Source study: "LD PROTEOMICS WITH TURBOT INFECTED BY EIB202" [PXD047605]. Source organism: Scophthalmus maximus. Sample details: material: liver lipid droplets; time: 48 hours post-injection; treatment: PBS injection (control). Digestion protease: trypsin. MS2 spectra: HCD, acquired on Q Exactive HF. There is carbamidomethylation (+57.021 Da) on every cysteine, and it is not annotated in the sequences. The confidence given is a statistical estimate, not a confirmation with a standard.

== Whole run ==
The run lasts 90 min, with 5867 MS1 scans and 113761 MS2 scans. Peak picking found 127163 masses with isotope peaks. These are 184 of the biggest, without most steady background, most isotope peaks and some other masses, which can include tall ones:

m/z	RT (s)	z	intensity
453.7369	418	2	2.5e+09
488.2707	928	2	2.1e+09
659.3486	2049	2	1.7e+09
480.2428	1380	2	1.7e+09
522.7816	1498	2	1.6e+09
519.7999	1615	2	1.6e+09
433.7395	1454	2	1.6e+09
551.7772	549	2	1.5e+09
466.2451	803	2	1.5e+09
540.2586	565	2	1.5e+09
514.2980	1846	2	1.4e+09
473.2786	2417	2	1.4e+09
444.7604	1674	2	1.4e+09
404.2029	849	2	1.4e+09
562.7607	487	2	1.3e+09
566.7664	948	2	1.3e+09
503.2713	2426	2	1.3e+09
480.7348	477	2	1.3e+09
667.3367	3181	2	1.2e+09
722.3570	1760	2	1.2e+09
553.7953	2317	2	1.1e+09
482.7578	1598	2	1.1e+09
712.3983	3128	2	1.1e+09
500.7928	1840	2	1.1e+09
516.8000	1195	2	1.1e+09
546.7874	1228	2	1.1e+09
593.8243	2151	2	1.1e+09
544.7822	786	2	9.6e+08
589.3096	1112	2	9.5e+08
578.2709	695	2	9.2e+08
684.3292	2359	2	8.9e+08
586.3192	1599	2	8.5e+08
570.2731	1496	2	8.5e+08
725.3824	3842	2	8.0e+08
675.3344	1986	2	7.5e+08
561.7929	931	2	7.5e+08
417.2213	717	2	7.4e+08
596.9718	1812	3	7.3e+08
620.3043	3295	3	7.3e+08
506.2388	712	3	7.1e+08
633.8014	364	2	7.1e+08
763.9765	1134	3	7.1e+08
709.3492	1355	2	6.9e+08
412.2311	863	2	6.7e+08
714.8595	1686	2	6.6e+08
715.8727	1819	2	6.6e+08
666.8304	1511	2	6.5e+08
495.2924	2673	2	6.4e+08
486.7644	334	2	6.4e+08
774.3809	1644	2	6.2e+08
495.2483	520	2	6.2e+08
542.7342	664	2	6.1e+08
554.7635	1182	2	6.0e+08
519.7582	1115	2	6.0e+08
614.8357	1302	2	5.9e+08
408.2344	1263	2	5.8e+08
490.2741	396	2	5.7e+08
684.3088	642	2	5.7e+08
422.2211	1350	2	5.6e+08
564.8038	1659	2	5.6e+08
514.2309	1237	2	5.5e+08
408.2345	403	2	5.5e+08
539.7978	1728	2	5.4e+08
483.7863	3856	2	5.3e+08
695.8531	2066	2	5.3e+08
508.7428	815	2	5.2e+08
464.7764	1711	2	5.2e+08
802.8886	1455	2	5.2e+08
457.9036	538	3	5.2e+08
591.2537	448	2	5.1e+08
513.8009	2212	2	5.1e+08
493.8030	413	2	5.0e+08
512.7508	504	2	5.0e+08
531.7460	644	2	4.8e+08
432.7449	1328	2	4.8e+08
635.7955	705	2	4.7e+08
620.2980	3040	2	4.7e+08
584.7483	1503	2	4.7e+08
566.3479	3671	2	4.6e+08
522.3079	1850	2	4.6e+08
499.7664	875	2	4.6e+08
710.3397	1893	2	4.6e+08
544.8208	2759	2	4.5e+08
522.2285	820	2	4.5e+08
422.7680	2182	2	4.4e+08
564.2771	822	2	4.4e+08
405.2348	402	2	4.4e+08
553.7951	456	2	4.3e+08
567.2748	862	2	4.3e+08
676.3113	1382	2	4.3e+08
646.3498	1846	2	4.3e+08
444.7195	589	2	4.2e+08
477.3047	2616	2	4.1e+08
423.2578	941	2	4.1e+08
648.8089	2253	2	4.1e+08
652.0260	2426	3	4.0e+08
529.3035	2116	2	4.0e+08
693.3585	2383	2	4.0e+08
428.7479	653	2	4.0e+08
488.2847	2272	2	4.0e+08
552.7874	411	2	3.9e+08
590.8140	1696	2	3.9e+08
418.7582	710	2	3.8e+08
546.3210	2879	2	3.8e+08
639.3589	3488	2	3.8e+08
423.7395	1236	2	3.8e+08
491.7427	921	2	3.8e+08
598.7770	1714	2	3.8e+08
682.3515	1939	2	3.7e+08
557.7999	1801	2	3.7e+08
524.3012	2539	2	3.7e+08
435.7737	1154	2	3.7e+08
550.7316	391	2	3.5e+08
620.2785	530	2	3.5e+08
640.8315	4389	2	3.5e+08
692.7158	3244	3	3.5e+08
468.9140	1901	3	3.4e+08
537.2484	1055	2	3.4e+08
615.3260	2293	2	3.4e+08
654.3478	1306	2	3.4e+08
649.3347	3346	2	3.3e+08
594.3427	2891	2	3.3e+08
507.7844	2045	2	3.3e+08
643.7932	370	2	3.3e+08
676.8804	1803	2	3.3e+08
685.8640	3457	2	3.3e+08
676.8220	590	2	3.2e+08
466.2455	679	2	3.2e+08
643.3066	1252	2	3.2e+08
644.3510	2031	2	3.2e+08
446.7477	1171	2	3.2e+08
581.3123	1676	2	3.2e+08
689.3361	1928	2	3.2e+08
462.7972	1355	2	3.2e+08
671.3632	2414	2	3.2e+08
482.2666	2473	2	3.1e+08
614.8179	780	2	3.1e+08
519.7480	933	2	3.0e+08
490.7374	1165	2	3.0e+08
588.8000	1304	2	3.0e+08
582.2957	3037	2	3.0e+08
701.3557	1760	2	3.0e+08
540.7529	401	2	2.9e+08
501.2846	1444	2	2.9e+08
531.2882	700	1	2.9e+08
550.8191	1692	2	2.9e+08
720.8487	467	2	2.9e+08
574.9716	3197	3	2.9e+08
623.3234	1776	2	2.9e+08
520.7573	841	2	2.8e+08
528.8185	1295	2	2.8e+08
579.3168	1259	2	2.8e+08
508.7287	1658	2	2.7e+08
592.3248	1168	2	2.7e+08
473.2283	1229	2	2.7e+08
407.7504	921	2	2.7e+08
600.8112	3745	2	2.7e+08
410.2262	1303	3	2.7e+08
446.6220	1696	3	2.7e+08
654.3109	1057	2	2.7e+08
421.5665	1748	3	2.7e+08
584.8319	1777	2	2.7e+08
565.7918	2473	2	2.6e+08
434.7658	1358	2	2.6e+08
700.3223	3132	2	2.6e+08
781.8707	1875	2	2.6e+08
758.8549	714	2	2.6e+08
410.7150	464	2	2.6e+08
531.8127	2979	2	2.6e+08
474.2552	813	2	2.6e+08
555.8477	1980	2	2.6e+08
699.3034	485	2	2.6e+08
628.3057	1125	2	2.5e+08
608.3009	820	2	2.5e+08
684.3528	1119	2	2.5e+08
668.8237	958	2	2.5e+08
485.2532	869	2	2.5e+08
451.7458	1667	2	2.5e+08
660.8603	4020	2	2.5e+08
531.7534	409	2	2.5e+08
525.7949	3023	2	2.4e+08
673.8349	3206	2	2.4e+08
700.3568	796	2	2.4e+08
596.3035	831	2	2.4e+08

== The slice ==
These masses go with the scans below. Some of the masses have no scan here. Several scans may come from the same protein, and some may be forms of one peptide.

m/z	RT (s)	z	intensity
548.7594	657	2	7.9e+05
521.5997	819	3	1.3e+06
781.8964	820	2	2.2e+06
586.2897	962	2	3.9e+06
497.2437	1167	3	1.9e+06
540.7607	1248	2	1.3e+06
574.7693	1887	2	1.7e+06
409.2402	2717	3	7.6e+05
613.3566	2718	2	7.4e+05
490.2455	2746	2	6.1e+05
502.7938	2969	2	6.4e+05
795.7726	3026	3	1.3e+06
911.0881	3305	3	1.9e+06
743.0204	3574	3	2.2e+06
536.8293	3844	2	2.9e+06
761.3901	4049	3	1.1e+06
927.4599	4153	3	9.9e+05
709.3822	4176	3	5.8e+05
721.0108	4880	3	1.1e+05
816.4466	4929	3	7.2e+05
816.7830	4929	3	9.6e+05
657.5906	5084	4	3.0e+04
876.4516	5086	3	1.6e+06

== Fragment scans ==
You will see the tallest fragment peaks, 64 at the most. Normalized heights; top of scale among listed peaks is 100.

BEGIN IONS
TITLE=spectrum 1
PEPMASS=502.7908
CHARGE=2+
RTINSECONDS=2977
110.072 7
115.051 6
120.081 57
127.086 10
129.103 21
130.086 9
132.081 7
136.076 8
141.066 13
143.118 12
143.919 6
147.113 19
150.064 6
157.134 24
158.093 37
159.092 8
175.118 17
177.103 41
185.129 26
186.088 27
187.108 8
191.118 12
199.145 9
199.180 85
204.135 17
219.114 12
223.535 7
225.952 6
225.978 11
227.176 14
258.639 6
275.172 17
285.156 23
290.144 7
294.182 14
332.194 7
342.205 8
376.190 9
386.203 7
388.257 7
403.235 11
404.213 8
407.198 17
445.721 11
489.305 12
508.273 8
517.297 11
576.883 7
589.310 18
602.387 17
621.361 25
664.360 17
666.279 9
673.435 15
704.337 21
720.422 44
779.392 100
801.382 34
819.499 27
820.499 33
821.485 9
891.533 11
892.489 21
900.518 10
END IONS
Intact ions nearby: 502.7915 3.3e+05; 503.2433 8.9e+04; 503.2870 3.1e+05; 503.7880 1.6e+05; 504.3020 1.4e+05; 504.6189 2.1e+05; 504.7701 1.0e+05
Ranking:
* NAVVLDVFK: 99%
Protein: Toll-like receptor 2 (SMAX5B_004468, A0A2U9B0F4)
Assigned peaks: {"120.081": "imm(F)", "129.103": "y1-H2O", "130.086": "y1-NH3", "147.113": "y1", "158.093": "a2", "186.088": "b2", "285.156": "b3", "294.182": "y2", "508.273": "y4", "621.361": "y5", "720.422": "y6", "819.499": "y7"}
Probably mixed in: LIDFLEAGK, 2+, precursor 503.28. Ions: y2 204.135, b2 227.176, y3 275.172, b3 342.205, y4 404.213, y5 517.297, y7 779.392

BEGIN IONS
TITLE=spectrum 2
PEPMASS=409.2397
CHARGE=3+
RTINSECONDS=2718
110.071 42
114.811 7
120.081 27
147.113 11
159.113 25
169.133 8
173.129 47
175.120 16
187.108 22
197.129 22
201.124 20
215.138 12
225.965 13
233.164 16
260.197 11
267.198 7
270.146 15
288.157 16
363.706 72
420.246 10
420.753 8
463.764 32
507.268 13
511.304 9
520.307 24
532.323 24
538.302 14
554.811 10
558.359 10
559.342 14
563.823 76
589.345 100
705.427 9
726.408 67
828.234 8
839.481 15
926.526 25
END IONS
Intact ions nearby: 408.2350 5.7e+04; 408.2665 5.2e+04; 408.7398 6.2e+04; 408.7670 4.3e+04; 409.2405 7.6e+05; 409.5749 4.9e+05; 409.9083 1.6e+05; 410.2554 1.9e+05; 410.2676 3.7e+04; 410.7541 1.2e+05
Ranking:
* VSLSLHGPFLR: 99%
Protein: Toll-like receptor 2 (SMAX5B_004468, A0A2U9B0F4)
Assigned peaks: {"110.071": "imm(H)", "120.081": "imm(F)", "159.113": "a2", "173.129": "int SL-CO", "175.120": "y1", "187.108": "b2", "201.124": "int SL", "270.146": "int SLS-H2O", "288.157": "int SLS", "363.706": "y6++", "420.246": "y7++", "463.764": "y8++", "511.304": "y9-H2O++", "520.307": "y9++", "532.323": "y4", "554.811": "y10-H2O++", "563.823": "y10++", "589.345": "y5", "726.408": "y6", "839.481": "y7", "926.526": "y8"}

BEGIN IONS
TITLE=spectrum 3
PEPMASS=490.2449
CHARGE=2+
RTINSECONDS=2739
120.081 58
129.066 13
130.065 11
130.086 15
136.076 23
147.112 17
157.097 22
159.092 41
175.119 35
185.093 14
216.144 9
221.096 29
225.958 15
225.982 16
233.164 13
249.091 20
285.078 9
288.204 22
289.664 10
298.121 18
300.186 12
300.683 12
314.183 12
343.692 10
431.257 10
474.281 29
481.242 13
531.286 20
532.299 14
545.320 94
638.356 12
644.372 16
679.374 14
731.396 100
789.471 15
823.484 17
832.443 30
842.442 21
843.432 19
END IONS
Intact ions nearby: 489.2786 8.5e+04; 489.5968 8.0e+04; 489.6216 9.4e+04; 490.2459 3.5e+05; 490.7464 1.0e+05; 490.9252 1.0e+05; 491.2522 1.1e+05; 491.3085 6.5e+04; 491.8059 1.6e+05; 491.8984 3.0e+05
Ranking:
* M(ox)TWAWLR: 99%
Protein: Toll-like receptor 2 (SMAX5B_004468, A0A2U9B0F4)
Assigned peaks: {"159.092": "imm(W)", "175.119": "y1", "185.093": "b2-CH4SO", "221.096": "a2", "249.091": "b2", "288.204": "y2", "474.281": "y3", "481.242": "parent-H2O++", "545.320": "y4", "731.396": "y5", "832.443": "y6"}

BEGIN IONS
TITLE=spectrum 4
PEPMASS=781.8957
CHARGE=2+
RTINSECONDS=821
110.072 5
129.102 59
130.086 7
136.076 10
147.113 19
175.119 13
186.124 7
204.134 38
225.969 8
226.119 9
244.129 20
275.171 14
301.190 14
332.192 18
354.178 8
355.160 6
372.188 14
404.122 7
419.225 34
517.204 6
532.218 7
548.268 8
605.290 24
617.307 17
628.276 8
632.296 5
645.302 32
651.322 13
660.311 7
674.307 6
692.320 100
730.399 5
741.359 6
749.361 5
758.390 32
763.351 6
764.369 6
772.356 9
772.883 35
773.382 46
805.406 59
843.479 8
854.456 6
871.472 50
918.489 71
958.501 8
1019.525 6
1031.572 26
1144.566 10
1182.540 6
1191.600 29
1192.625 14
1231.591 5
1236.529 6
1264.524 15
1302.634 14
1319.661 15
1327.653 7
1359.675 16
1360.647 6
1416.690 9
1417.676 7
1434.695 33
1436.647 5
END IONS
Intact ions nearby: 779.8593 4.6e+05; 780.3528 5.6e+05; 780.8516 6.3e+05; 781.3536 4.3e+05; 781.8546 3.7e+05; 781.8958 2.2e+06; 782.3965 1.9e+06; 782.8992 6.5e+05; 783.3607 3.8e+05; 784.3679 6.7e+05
Ranking:
* KDQCILISGESGAGK: 90%
* KDQCIIISGESGAGK: 5%
Protein: Myosin Ic, paralog b (MYO1C, A0A8D3B640)
Assigned peaks (top candidate): {"129.102": "y1-H2O", "130.086": "y1-NH3", "147.113": "y1", "186.124": "y2-H2O", "204.134": "y2", "226.119": "b2-H2O", "244.129": "b2", "275.171": "y3", "332.192": "y4", "354.178": "b3-H2O", "355.160": "b3-NH3", "372.188": "b3", "404.122": "int DQC", "419.225": "y5", "517.204": "int DQCI", "532.218": "b4", "548.268": "y6", "605.290": "y7", "617.307": "a5", "628.276": "b5-NH3", "645.302": "b5", "674.307": "y8-H2O", "692.320": "y8", "741.359": "b6-NH3", "758.390": "b6", "772.883": "parent-H2O++", "773.382": "parent-NH3++", "805.406": "y9", "843.479": "a7", "871.472": "b7", "918.489": "y10", "958.501": "b8", "1031.572": "y11", "1144.566": "b10", "1191.600": "y12", "1231.591": "b11", "1302.634": "y13-NH3", "1319.661": "y13", "1416.690": "b14", "1434.695": "y14"}

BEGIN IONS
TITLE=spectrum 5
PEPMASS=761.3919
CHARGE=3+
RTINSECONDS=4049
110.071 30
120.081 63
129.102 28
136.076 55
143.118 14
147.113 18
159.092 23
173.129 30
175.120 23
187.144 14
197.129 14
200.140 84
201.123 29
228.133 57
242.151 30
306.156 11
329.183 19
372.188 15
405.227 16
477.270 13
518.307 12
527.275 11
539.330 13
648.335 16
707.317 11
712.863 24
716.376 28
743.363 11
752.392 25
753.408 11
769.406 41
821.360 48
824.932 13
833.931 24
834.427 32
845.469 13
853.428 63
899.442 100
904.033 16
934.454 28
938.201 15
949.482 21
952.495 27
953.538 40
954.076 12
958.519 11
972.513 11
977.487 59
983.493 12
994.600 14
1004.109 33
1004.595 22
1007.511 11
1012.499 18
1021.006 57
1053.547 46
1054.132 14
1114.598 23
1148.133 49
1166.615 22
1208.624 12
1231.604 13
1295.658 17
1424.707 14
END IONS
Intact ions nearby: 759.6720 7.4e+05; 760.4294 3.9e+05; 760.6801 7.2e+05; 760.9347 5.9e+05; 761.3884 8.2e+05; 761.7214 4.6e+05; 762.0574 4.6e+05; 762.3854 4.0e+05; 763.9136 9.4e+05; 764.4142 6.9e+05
Ranking:
* GALSGVMELEELTVHANNLER: 90%
Protein: Toll-like receptor 2 (SMAX5B_004468, A0A2U9B0F4)
Assigned peaks: {"110.071": "imm(H)", "173.129": "int LS-CO", "175.120": "y1", "200.140": "int NL-CO", "201.123": "int LS", "228.133": "int NL", "242.151": "b3", "329.183": "b4", "527.275": "y9++", "648.335": "y11++", "712.863": "y12++", "716.376": "y6", "769.406": "y13++", "824.932": "y14-H2O++", "833.931": "y14++", "834.427": "y14++ isotope", "853.428": "y7", "899.442": "y15++", "952.495": "y8", "977.487": "y17++", "1012.499": "y18-NH3++", "1021.006": "y18++", "1053.547": "y9", "1166.615": "y10", "1295.658": "y11", "1424.707": "y12"}

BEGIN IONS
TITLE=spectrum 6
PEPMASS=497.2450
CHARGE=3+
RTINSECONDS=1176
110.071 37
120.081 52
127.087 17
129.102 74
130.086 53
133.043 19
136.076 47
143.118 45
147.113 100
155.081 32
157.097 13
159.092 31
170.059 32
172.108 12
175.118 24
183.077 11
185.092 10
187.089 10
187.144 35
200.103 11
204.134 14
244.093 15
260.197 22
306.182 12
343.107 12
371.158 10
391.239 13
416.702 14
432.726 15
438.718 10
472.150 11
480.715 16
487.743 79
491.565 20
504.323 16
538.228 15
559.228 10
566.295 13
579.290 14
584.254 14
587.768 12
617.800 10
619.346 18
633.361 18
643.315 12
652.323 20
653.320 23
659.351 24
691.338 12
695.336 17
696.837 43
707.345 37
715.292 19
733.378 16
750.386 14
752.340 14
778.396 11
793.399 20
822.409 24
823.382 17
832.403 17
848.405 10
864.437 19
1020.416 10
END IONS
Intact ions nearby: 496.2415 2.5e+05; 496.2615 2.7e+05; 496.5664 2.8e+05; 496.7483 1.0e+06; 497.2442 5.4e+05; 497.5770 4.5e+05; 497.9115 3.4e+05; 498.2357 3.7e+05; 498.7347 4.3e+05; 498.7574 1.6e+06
Ranking:
* PSADEENKMDLLK: 90%
* WEQTLHEVYER: 5%
Protein: Equilibrative nucleoside transporter 1-like (LOC118283633, A0A8D3E4Y4)
Assigned peaks (top candidate): {"129.102": "y1-H2O", "130.086": "y1-NH3", "147.113": "y1", "157.097": "a2", "185.092": "b2", "187.144": "y3++", "260.197": "y2", "371.158": "b4", "491.565": "parent-NH3+++", "559.228": "b10++", "617.800": "y10++", "619.346": "y5", "653.320": "y11++", "696.837": "y12++"}
Probably mixed in: QACELMIK, 2+, precursor 496.75. Ions: b2 200.103, y3 391.239, y4 504.323, y5 633.361, y6 793.399, y7 864.437

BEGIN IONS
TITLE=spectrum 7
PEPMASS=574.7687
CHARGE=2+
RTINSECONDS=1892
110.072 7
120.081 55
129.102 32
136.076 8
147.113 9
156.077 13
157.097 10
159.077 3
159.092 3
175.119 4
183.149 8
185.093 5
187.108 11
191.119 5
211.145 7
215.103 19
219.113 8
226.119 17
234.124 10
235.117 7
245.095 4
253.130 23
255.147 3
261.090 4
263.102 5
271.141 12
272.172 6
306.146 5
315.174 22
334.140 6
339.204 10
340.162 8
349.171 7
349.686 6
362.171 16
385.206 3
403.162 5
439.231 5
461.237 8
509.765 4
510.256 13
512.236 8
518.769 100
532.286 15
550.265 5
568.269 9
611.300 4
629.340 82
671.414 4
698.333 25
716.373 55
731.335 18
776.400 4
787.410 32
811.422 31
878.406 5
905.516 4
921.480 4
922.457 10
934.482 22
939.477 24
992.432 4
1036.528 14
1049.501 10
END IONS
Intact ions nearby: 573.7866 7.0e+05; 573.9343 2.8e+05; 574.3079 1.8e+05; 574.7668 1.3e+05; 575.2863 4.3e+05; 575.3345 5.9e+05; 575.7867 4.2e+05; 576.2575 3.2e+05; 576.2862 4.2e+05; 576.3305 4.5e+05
Ranking:
* GVNFYEVSPH: 90%
Protein: Myosin Ic, paralog b (MYO1C, A0A8D3B640)
Assigned peaks: {"110.072": "imm(H)", "120.081": "imm(F)", "129.102": "a2", "136.076": "imm(Y)", "156.077": "y1", "157.097": "b2", "235.117": "y2-H2O", "253.130": "y2", "271.141": "b3", "340.162": "y3", "439.231": "y4", "550.265": "y5-H2O", "568.269": "y5", "731.335": "y6", "878.406": "y7"}

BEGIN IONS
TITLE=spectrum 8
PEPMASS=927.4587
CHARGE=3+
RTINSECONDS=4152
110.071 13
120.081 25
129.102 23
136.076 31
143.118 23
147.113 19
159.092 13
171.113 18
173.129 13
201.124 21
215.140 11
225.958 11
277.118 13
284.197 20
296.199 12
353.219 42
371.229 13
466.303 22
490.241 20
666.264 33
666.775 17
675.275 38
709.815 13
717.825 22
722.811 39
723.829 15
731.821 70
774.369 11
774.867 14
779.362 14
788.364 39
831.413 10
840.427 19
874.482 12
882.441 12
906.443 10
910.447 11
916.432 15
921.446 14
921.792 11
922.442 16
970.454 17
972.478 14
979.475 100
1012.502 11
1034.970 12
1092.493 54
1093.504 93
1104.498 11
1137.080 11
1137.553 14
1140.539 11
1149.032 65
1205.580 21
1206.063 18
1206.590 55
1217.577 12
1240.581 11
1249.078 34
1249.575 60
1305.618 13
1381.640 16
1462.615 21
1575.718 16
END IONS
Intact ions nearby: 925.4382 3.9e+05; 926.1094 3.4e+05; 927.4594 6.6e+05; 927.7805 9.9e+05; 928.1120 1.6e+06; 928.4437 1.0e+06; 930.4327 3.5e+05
Ranking:
* GIISILDEECLRPGETCDVSFLEK: 90%
Protein: a variant or close relative of Myosin Ic, paralog b (MYO1C, A0A8D3B640)
Assigned peaks: {"120.081": "imm(F)", "129.102": "y1-H2O", "143.118": "a2", "147.113": "y1", "171.113": "b2", "284.197": "b3", "353.219": "b4-H2O", "371.229": "b4", "466.303": "b5-H2O", "490.241": "y8-H2O++", "921.446": "parent-H2O+++", "921.792": "parent-NH3+++", "970.454": "y16++", "972.478": "b17++", "979.475": "y8-H2O", "1034.970": "y17++", "1092.493": "y18++", "1149.032": "y19++", "1205.580": "y20++", "1240.581": "y21-NH3++", "1249.078": "y21++", "1249.575": "y21++ isotope", "1305.618": "y22++", "1381.640": "y12"}

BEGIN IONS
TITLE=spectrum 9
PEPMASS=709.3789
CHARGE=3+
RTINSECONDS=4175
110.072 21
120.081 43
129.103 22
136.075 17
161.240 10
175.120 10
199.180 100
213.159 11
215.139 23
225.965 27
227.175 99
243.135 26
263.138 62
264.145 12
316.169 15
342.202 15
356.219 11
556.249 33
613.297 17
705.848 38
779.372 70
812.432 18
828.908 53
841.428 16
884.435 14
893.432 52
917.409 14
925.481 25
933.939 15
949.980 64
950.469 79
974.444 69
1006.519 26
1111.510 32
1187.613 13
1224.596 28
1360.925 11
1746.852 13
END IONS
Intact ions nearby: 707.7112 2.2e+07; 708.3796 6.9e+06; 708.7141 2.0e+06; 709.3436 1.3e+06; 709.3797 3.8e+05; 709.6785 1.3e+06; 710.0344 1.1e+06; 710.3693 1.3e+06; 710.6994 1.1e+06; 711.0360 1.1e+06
Ranking:
* LLLEVFSVIHGPQEECVR picked at isotope +1: 99%
Protein: Transmembrane protein 68 (tmem68, A0A2U9BKU8)
Assigned peaks: {"110.072": "imm(H)", "120.081": "imm(F)", "175.120": "y1", "199.180": "a2", "213.159": "int VI", "215.139": "int LE-CO", "227.175": "b2", "243.135": "int LE", "342.202": "int LEV", "356.219": "int LLE", "556.249": "y9++", "705.848": "y12++", "779.372": "y13++", "828.908": "y14++", "884.435": "y15-H2O++", "893.432": "y15++", "917.409": "y7", "949.980": "y16++", "974.444": "y8", "1006.519": "y17++", "1111.510": "y9", "1224.596": "y10"}

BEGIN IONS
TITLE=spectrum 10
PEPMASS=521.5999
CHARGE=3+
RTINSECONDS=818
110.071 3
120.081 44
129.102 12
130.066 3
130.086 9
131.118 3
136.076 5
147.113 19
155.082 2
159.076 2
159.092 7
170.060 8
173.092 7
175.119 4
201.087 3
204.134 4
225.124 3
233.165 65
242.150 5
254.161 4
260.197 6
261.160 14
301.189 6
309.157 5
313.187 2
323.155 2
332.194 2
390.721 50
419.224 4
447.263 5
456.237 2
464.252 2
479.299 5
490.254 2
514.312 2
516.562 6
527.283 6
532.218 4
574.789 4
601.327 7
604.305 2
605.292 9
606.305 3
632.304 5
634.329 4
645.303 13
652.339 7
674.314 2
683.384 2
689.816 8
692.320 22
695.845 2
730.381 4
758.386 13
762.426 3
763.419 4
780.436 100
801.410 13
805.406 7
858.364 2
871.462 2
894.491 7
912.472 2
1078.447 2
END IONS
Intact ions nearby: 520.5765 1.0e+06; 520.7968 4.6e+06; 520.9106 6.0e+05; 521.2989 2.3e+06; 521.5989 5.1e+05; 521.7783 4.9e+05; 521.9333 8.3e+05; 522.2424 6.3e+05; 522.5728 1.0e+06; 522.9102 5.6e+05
The same neutral mass as scan 4, in a different charge state and at about the same time. Shared peaks include scan 4's b7, y1, y2, y4, y5, y7, y8 and y9.
Ranking:
* KDQCILISGESGAGK: 90%
* KDQCIIISGESGAGK: 5%
Protein: Myosin Ic, paralog b (MYO1C, A0A8D3B640)
Assigned peaks (top candidate): {"129.102": "y1-H2O", "130.086": "y1-NH3", "147.113": "y1", "204.134": "y2", "323.155": "b5++", "332.194": "y4", "419.224": "y5", "532.218": "b4", "605.292": "y7", "645.303": "b5", "674.314": "y8-H2O", "692.320": "y8", "758.386": "b6", "805.406": "y9", "871.462": "b7"}
Probably mixed in: FLPRPPGEK, 2+, precursor 520.80. Ions: b2 261.160, b4 514.312, y5 527.283, y6 683.384, y7 780.436

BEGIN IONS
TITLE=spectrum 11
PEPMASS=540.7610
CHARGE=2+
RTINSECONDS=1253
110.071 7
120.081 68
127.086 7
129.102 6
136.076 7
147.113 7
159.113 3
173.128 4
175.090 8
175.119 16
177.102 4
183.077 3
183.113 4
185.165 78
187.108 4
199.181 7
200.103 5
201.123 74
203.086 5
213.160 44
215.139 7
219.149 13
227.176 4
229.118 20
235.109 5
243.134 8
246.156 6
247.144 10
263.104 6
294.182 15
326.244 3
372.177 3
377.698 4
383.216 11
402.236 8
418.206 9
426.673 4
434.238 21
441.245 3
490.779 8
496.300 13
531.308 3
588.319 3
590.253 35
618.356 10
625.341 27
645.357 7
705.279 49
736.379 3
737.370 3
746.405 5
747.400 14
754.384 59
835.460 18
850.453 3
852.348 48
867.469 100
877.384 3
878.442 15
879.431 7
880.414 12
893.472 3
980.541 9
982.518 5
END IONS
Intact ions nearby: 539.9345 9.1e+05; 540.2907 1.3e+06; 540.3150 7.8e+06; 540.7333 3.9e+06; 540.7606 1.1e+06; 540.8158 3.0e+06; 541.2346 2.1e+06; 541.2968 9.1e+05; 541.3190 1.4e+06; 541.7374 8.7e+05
Ranking:
* AMMESALTAR: 90%
Protein: Myosin Ic, paralog b (MYO1C, A0A8D3B640)
Assigned peaks: {"175.090": "a2", "175.119": "y1", "203.086": "b2", "246.156": "y2", "618.356": "y6", "747.400": "y7", "878.442": "y8"}
Probably mixed in: VIIEELHAR, 2+, precursor 540.31. Ions: b2 213.160, b3 326.244, y3 383.216, y4 496.300, y5 625.341, y6 754.384, y7 867.469

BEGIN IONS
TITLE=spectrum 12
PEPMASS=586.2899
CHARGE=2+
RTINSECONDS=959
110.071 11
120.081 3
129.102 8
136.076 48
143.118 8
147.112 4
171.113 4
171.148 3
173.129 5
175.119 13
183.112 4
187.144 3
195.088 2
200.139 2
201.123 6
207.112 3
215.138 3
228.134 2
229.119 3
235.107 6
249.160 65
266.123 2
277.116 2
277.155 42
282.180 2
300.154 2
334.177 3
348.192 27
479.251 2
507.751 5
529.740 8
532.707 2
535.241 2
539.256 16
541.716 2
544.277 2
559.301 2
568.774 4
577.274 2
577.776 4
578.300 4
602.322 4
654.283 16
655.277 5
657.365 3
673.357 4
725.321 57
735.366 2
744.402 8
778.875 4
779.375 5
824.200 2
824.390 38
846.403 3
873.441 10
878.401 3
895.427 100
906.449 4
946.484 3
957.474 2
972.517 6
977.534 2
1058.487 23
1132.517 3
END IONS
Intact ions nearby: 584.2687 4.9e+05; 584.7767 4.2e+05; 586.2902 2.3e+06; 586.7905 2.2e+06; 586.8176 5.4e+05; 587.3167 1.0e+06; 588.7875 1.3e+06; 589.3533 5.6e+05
Ranking:
* IYAVADNSYR: 99%
Protein: Myosin Ic, paralog b (MYO1C, A0A8D3B640)
Assigned peaks: {"136.076": "imm(Y)", "143.118": "int AV-CO", "171.113": "int AV", "175.119": "y1", "207.112": "int YA-CO", "235.107": "int YA", "249.160": "a2", "277.155": "b2", "334.177": "int YAV", "348.192": "b3", "539.256": "y4", "577.776": "parent-NH3++", "654.283": "y5", "725.321": "y6", "824.390": "y7", "878.401": "y8-NH3", "895.427": "y8", "1058.487": "y9"}

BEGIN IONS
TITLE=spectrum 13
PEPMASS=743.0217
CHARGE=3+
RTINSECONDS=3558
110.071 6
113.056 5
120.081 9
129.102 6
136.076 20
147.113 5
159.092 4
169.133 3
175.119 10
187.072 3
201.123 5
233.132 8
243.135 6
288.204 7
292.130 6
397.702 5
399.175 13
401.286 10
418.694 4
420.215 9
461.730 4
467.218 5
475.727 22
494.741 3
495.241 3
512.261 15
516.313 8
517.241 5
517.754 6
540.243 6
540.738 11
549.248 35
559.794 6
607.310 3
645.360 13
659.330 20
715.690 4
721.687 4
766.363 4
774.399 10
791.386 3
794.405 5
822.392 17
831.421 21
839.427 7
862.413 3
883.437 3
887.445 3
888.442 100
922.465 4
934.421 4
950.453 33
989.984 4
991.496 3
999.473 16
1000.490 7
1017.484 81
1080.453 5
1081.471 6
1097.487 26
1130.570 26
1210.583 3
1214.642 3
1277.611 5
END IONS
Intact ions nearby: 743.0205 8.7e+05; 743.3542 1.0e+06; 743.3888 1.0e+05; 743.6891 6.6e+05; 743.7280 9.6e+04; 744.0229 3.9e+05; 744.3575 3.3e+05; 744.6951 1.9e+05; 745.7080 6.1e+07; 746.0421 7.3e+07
Ranking:
* NFHIFYQM(ox)IEGGEEDLLR: 99%
Protein: Myosin Ic, paralog b (MYO1C, A0A8D3B640)
Assigned peaks: {"110.071": "imm(H)", "120.081": "imm(F)", "136.076": "imm(Y)", "175.119": "y1", "187.072": "int EG", "243.135": "int IE", "288.204": "y2", "292.130": "int YQ", "399.175": "b3", "401.286": "y3", "467.218": "b7-NH3++", "475.727": "b7++", "512.261": "b4", "516.313": "y4", "540.243": "b8-H2O++", "540.738": "b8-NH3++", "549.248": "b8++", "645.360": "y5", "659.330": "b5", "721.687": "parent-CH4SO+++", "774.399": "y6", "822.392": "b6", "831.421": "y7", "888.442": "y8", "950.453": "b7", "999.473": "y9-H2O", "1017.484": "y9", "1080.453": "b8-NH3", "1097.487": "b8", "1130.570": "y10", "1210.583": "b9", "1277.611": "y11"}

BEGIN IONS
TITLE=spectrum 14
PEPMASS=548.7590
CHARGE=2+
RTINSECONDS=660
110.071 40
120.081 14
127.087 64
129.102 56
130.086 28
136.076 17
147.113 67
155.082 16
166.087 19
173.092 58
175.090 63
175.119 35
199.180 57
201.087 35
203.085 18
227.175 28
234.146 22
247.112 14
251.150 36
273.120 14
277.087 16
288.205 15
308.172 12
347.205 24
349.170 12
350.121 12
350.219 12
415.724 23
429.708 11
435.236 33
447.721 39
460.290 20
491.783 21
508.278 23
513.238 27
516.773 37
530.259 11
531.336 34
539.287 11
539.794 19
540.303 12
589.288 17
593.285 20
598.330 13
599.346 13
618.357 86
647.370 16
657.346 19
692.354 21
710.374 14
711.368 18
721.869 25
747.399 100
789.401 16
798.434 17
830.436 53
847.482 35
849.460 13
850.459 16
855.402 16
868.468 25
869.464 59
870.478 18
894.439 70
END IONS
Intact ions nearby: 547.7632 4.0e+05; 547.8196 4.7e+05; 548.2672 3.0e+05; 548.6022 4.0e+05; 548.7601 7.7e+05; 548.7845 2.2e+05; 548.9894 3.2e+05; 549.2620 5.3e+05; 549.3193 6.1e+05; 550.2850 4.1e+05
Compared with scan 11, the neutral mass is about 16.00 Da heavier. The peaks in common include scan 11's b2, y1, y6 and y7. Moved by the same mass: scan 11's y8 to 894.439.
Ranking:
* AMM(ox)ESALTAR: 99%
Protein: Myosin Ic, paralog b (MYO1C, A0A8D3B640)
Assigned peaks: {"175.090": "a2", "175.119": "y1", "203.085": "b2", "347.205": "y3", "350.121": "b3", "415.724": "y8-CH4SO++", "447.721": "y8++", "460.290": "y4", "513.238": "y9++", "618.357": "y6", "747.399": "y7", "830.436": "y8-CH4SO", "894.439": "y8"}

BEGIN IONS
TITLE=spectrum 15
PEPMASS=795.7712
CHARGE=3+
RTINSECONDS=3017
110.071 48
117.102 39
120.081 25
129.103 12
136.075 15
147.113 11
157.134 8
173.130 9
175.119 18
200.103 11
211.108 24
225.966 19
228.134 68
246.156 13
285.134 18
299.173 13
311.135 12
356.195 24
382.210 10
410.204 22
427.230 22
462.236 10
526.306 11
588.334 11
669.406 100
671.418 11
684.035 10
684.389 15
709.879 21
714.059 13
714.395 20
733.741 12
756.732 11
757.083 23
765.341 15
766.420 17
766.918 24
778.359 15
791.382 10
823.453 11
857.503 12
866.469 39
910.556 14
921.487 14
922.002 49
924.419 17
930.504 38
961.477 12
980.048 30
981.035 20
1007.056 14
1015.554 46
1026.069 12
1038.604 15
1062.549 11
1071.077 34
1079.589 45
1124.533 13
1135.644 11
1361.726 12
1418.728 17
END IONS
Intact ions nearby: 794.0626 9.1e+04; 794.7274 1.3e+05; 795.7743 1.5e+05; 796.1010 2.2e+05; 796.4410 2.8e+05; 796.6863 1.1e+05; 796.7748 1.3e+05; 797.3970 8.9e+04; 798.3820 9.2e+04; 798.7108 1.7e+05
Ranking:
* VQQAVQSLIDQHQQIPGNILR: 99%
Protein: Transmembrane protein 68 (tmem68, A0A2U9BKU8)
Assigned peaks: {"110.071": "imm(H)", "175.119": "y1", "200.103": "int QA", "211.108": "b2-NH3", "228.134": "b2", "299.173": "int QAV", "356.195": "b3", "382.210": "int IPGN", "410.204": "b4-NH3", "427.230": "b4", "526.306": "b5", "588.334": "y10++", "669.406": "y6", "709.879": "y12++", "766.420": "y13++", "766.918": "y13++ isotope", "866.469": "y15++", "910.556": "y8", "921.487": "y16-H2O++", "922.002": "y16-NH3++", "930.504": "y16++", "980.048": "y17++", "1007.056": "y18-NH3++", "1015.554": "y18++", "1038.604": "y9", "1071.077": "y19-NH3++", "1079.589": "y19++", "1418.728": "y12"}

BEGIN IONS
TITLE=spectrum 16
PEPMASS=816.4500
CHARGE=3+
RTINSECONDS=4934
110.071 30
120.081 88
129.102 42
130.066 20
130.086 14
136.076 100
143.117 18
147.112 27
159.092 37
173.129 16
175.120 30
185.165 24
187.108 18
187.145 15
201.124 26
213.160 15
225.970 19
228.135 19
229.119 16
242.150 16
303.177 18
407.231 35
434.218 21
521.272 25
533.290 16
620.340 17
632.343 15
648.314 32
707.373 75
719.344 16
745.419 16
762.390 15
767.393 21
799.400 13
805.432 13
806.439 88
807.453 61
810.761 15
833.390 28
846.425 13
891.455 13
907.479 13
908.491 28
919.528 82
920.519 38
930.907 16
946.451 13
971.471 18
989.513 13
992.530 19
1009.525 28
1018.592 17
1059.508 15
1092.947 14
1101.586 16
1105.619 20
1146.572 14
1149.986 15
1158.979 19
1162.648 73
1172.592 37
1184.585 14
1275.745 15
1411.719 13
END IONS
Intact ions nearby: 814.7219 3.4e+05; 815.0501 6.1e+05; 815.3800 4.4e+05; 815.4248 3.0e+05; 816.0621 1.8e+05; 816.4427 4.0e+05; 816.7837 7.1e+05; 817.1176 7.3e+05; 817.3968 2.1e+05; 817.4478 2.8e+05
Ranking:
* FKENLIYTYIGSVLVSVNPYK: 99%
Protein: Myosin Ic, paralog b (MYO1C, A0A8D3B640)
Assigned peaks: {"120.081": "imm(F)", "129.102": "y1-H2O", "130.086": "y1-NH3", "136.076": "imm(Y)", "147.112": "y1", "185.165": "int VL-CO", "187.108": "int SV", "213.160": "int VL", "228.135": "int NL", "407.231": "y3", "521.272": "y4", "620.340": "y5", "632.343": "b5", "707.373": "y6", "745.419": "b6", "806.439": "y7", "810.761": "parent-NH3+++", "891.455": "b7-NH3", "908.491": "b7", "919.528": "y8", "1009.525": "b8", "1018.592": "y9", "1105.619": "y10", "1162.648": "y11", "1172.592": "b9", "1275.745": "y12", "1411.719": "b12-H2O"}

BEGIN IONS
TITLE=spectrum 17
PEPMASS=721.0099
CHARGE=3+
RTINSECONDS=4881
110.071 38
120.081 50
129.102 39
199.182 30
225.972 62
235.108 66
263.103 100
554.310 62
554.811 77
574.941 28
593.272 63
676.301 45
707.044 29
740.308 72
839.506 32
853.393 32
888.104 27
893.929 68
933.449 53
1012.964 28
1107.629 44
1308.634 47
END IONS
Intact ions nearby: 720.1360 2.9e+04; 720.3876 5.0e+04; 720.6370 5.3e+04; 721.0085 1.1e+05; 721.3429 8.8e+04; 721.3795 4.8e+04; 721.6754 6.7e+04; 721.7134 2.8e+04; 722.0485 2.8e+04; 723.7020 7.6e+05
Ranking:
* DFLPGHWILDNIM(ox)SAMER: 85%
* other: 15%
Protein: Toll-like receptor 2 (SMAX5B_004468, A0A2U9B0F4)
Assigned peaks: {"110.071": "imm(H)", "120.081": "imm(F)", "235.108": "a2", "263.103": "b2", "593.272": "y5", "740.308": "y6", "853.393": "b7", "1308.634": "b11"}

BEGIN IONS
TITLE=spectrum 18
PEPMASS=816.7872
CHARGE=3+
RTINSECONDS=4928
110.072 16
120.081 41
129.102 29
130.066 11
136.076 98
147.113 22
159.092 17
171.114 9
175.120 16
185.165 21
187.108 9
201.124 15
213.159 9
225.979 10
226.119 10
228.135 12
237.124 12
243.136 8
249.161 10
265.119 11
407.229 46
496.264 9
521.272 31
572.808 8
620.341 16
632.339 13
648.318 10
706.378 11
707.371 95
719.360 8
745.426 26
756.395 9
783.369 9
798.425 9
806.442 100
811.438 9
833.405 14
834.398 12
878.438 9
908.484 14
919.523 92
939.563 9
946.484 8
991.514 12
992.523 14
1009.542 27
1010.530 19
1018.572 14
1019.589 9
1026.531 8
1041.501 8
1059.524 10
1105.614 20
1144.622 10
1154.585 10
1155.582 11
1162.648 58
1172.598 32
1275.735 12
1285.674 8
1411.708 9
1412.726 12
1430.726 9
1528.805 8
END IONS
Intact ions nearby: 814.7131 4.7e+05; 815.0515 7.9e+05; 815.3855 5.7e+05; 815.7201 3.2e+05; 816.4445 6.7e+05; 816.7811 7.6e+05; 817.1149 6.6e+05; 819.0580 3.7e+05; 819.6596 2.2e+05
Ranking:
* FKENLIYTYIGSVLVSVNPYK picked at isotope +1: 90%
Protein: Myosin Ic, paralog b (MYO1C, A0A8D3B640)
Assigned peaks: {"120.081": "imm(F)", "129.102": "y1-H2O", "136.076": "imm(Y)", "147.113": "y1", "171.114": "int IG", "185.165": "int VL-CO", "187.108": "int SV", "213.159": "int VL", "228.135": "int NL", "237.124": "int YT-CO", "265.119": "int YT", "407.229": "y3", "496.264": "b8-H2O++", "521.272": "y4", "620.341": "y5", "632.339": "b5", "707.371": "y6", "745.426": "b6", "756.395": "b13-NH3++", "806.442": "y7", "908.484": "b7", "919.523": "y8", "991.514": "b8-H2O", "992.523": "b8-H2O isotope", "1009.542": "b8", "1105.614": "y10", "1144.622": "y11-H2O", "1154.585": "b9-H2O", "1155.582": "b9-NH3", "1162.648": "y11", "1172.598": "b9", "1275.735": "y12", "1285.674": "b10", "1411.708": "b12-H2O", "1412.726": "b12-NH3", "1528.805": "b13"}

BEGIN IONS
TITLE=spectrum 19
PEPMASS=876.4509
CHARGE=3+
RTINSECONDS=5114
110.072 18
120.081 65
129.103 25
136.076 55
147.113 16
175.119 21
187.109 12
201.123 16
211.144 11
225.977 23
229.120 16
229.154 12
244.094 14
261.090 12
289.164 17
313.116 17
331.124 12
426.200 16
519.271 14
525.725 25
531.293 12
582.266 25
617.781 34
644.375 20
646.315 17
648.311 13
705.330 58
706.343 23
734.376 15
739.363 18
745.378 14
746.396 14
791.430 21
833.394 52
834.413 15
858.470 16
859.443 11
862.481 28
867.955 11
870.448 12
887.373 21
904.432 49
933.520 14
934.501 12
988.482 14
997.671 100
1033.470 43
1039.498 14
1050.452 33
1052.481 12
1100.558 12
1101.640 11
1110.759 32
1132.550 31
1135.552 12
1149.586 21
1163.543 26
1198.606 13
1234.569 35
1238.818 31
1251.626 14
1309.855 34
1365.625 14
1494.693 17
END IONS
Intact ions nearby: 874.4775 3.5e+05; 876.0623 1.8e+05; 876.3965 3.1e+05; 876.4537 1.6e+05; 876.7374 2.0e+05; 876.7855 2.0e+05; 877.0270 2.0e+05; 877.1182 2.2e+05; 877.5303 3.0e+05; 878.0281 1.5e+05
Ranking:
* VGVQDFVLLENYTSEAAFIENLR: 90%
Protein: Myosin Ic, paralog b (MYO1C, A0A8D3B640)
Assigned peaks: {"120.081": "imm(F)", "129.103": "a2", "136.076": "imm(Y)", "175.119": "y1", "531.293": "y4", "644.375": "y5", "646.315": "b6", "745.378": "b7", "791.430": "y6", "858.470": "b8", "862.481": "y7", "870.448": "parent-H2O+++", "933.520": "y8", "1132.550": "y10-NH3", "1149.586": "y10"}
Probably mixed in: DLHDMFQYLAMEVEAQGEMVNR, 3+, precursor 876.07. Ions: b2 229.120, y2 289.164, y4 519.271, y5 648.311, y6 705.330, y7 833.394, b7 887.373, y8 904.432, y9 1033.470

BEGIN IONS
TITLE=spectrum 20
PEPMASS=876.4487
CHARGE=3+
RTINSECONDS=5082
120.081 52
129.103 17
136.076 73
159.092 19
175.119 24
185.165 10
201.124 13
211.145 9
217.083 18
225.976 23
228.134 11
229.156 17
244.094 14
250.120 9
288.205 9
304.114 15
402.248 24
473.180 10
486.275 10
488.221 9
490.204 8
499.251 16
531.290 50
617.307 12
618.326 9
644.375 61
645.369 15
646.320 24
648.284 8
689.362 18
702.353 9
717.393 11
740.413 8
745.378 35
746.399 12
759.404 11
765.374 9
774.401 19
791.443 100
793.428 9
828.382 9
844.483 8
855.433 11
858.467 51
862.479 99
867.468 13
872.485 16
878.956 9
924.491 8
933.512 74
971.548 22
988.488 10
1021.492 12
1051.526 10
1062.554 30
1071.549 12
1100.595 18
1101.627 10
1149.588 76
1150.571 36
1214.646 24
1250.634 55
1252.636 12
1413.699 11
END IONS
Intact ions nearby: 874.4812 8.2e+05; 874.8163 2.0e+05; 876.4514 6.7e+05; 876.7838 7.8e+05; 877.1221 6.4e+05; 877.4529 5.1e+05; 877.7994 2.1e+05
Same precursor as scan 19. The peaks in common include scan 19's b8, y1, y4, y5, y6, y7, y8 and y10.
Ranking:
* VGVQDFVLLENYTSEAAFIENLR: 99%
Protein: Myosin Ic, paralog b (MYO1C, A0A8D3B640)
Assigned peaks: {"120.081": "imm(F)", "129.103": "a2", "136.076": "imm(Y)", "175.119": "y1", "217.083": "int SE", "228.134": "int VQ", "244.094": "int QD", "288.205": "y2", "402.248": "y3", "499.251": "b5", "531.290": "y4", "617.307": "y11-NH3++", "618.326": "a6", "644.375": "y5", "646.320": "b6", "717.393": "a7", "745.378": "b7", "774.401": "y6-NH3", "791.443": "y6", "844.483": "y7-H2O", "858.467": "b8", "862.479": "y7", "933.512": "y8", "971.548": "b9", "1062.554": "y9", "1100.595": "b10", "1149.588": "y10", "1214.646": "b11", "1250.634": "y11", "1413.699": "y12"}

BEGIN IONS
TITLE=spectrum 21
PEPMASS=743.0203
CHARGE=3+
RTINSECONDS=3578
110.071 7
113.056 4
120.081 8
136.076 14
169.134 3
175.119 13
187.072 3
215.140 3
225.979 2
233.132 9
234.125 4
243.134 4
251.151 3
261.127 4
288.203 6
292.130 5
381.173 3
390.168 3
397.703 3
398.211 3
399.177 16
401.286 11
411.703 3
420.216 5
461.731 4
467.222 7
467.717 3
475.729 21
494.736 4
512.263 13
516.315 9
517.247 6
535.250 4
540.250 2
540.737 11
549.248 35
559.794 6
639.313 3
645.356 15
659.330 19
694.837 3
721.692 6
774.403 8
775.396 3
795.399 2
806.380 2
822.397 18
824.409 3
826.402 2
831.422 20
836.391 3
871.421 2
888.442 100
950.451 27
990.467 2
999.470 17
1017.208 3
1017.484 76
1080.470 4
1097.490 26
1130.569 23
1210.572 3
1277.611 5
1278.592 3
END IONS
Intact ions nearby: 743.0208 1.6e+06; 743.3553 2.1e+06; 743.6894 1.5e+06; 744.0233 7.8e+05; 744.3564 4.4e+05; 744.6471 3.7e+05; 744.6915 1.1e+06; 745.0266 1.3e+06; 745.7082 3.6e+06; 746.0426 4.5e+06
Same precursor as scan 13 and at about the same time. The peaks in common include scan 13's y4, y5, y6, y7, y8, y9, y10 and y11.
Ranking:
* NFHIFYQM(ox)IEGGEEDLLR: 99%
Protein: Myosin Ic, paralog b (MYO1C, A0A8D3B640)
Assigned peaks: {"110.071": "imm(H)", "120.081": "imm(F)", "136.076": "imm(Y)", "175.119": "y1", "187.072": "int EG", "215.140": "int IE-CO", "233.132": "int M(ox)I-CO", "234.125": "a2", "243.134": "int IE", "251.151": "int HI", "261.127": "int M(ox)I", "288.203": "y2", "292.130": "int YQ", "390.168": "int M(ox)IE", "399.177": "b3", "401.286": "y3", "411.703": "b6++", "475.729": "b7++", "512.263": "b4", "516.315": "y4", "540.737": "b8-NH3++", "549.248": "b8++", "639.313": "y11++", "645.356": "y5", "659.330": "b5", "721.692": "parent-CH4SO+++", "774.403": "y6", "822.397": "b6", "831.422": "y7", "871.421": "y8-NH3", "888.442": "y8", "950.451": "b7", "999.470": "y9-H2O", "1017.484": "y9", "1080.470": "b8-NH3", "1097.490": "b8", "1130.569": "y10", "1210.572": "b9", "1277.611": "y11"}

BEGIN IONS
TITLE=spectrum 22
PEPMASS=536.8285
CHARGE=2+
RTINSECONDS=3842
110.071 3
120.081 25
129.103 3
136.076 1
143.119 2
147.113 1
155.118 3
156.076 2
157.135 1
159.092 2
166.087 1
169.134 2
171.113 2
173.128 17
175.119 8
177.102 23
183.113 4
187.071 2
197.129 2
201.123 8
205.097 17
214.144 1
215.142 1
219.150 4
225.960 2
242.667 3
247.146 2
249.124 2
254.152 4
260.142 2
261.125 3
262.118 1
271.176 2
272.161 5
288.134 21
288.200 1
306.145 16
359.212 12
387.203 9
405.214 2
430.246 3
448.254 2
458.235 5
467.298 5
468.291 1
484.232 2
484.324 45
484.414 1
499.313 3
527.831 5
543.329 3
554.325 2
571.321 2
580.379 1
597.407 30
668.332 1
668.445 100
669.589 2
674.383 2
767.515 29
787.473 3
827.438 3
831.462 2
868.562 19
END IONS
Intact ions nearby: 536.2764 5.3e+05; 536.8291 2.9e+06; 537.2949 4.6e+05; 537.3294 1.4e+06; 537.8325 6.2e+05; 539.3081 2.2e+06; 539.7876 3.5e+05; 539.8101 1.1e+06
Ranking:
* GFTVALPVLR: 99%
Protein: Toll-like receptor 2 (SMAX5B_004468, A0A2U9B0F4)
Assigned peaks: {"120.081": "imm(F)", "143.119": "int VA-CO", "169.134": "int PV-CO", "171.113": "int VA", "173.128": "int TV-CO", "175.119": "y1", "177.102": "a2", "183.113": "int TV-H2O", "197.129": "int PV", "201.123": "int TV", "205.097": "b2", "249.124": "int FT", "254.152": "int TVA-H2O", "271.176": "y2-NH3", "272.161": "int TVA", "288.134": "b3-H2O", "288.200": "y2", "306.145": "b3", "387.203": "b4-H2O", "405.214": "b4", "458.235": "b5-H2O", "467.298": "y4-NH3", "484.324": "y4", "499.313": "y9-H2O++", "571.321": "b6-H2O", "580.379": "y5-NH3", "597.407": "y5", "668.445": "y6", "767.515": "y7", "868.562": "y8"}

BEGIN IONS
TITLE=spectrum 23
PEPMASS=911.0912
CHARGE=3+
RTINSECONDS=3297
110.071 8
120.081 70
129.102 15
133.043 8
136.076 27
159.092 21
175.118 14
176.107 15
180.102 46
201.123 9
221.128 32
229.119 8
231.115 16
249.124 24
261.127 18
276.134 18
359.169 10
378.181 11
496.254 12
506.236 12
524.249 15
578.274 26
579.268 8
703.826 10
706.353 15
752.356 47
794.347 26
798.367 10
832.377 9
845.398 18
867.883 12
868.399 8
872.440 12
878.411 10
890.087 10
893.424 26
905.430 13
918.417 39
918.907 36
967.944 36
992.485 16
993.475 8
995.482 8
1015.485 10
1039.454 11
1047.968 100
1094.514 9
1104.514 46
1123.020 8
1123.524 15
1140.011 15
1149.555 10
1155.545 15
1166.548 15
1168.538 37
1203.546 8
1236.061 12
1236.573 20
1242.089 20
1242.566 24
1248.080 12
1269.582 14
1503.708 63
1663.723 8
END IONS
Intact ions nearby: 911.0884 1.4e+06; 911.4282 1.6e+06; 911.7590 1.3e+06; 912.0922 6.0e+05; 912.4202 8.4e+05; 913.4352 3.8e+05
Ranking:
* LM(ox)SSTTYLEWPQEEEGKPEFWK: 90%
Protein: Toll-like receptor 2 (SMAX5B_004468, A0A2U9B0F4)
Assigned peaks: {"120.081": "imm(F)", "129.102": "y1-H2O", "136.076": "imm(Y)", "159.092": "imm(W)", "261.127": "b2", "703.826": "y11++", "706.353": "y5", "752.356": "y12++", "845.398": "y13++", "1149.555": "y9", "1236.061": "y20++", "1236.573": "y20++ isotope", "1503.708": "y12"}

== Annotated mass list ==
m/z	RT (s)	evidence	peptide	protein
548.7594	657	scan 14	AMM(ox)ESALTAR	MYO1C
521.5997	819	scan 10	KDQCILISGESGAGK	MYO1C
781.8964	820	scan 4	KDQCILISGESGAGK	MYO1C
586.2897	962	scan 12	IYAVADNSYR	MYO1C
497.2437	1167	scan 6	PSADEENKMDLLK	Equilibrative nucleoside transporter 1-like (A0A8D3E4Y4)
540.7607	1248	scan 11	AMMESALTAR	MYO1C
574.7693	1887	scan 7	GVNFYEVSPH	MYO1C
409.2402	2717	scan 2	VSLSLHGPFLR	Toll-like receptor 2 (A0A2U9B0F4)
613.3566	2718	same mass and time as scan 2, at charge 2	VSLSLHGPFLR	Toll-like receptor 2 (A0A2U9B0F4)
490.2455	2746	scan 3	M(ox)TWAWLR	Toll-like receptor 2 (A0A2U9B0F4)
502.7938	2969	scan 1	NAVVLDVFK	Toll-like receptor 2 (A0A2U9B0F4)
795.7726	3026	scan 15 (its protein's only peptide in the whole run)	VQQAVQSLIDQHQQIPGNILR	tmem68 (rests on one peptide)
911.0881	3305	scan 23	LM(ox)SSTTYLEWPQEEEGKPEFWK	Toll-like receptor 2 (A0A2U9B0F4)
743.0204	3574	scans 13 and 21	NFHIFYQM(ox)IEGGEEDLLR	MYO1C
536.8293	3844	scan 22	GFTVALPVLR	Toll-like receptor 2 (A0A2U9B0F4)
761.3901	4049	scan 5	GALSGVMELEELTVHANNLER	Toll-like receptor 2 (A0A2U9B0F4)
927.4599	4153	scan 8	GIISILDEECLRPGETCDVSFLEK	a variant or close relative of MYO1C
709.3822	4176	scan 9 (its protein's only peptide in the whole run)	LLLEVFSVIHGPQEECVR picked at isotope +1	tmem68 (rests on one peptide)
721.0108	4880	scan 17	DFLPGHWILDNIM(ox)SAMER	Toll-like receptor 2 (A0A2U9B0F4)
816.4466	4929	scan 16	FKENLIYTYIGSVLVSVNPYK	MYO1C
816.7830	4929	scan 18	FKENLIYTYIGSVLVSVNPYK picked at isotope +1	MYO1C
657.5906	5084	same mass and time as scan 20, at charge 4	VGVQDFVLLENYTSEAAFIENLR	MYO1C
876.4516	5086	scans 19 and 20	VGVQDFVLLENYTSEAAFIENLR	MYO1C

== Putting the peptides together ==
- Scans 1, 2, 3, 5, 17, 22 and 23: 7 peptides of Toll-like receptor 2 (SMAX5B_004468, A0A2U9B0F4). These scans cover residues 169-189, 204-214, 318-326, 475-484, 626-632, 704-721 and 783-804 of its 816 residues.
- Scans 4, 7, 8, 10, 11, 12, 13, 14, 16, 18, 19, 20 and 21: 8 peptides of Myosin Ic, paralog b (MYO1C, A0A8D3B640) or of its close relatives.
- Scans 9 and 15: 2 peptides of Transmembrane protein 68 (tmem68, A0A2U9BKU8). These scans cover residues 171-188 and 300-320 of its 333 residues.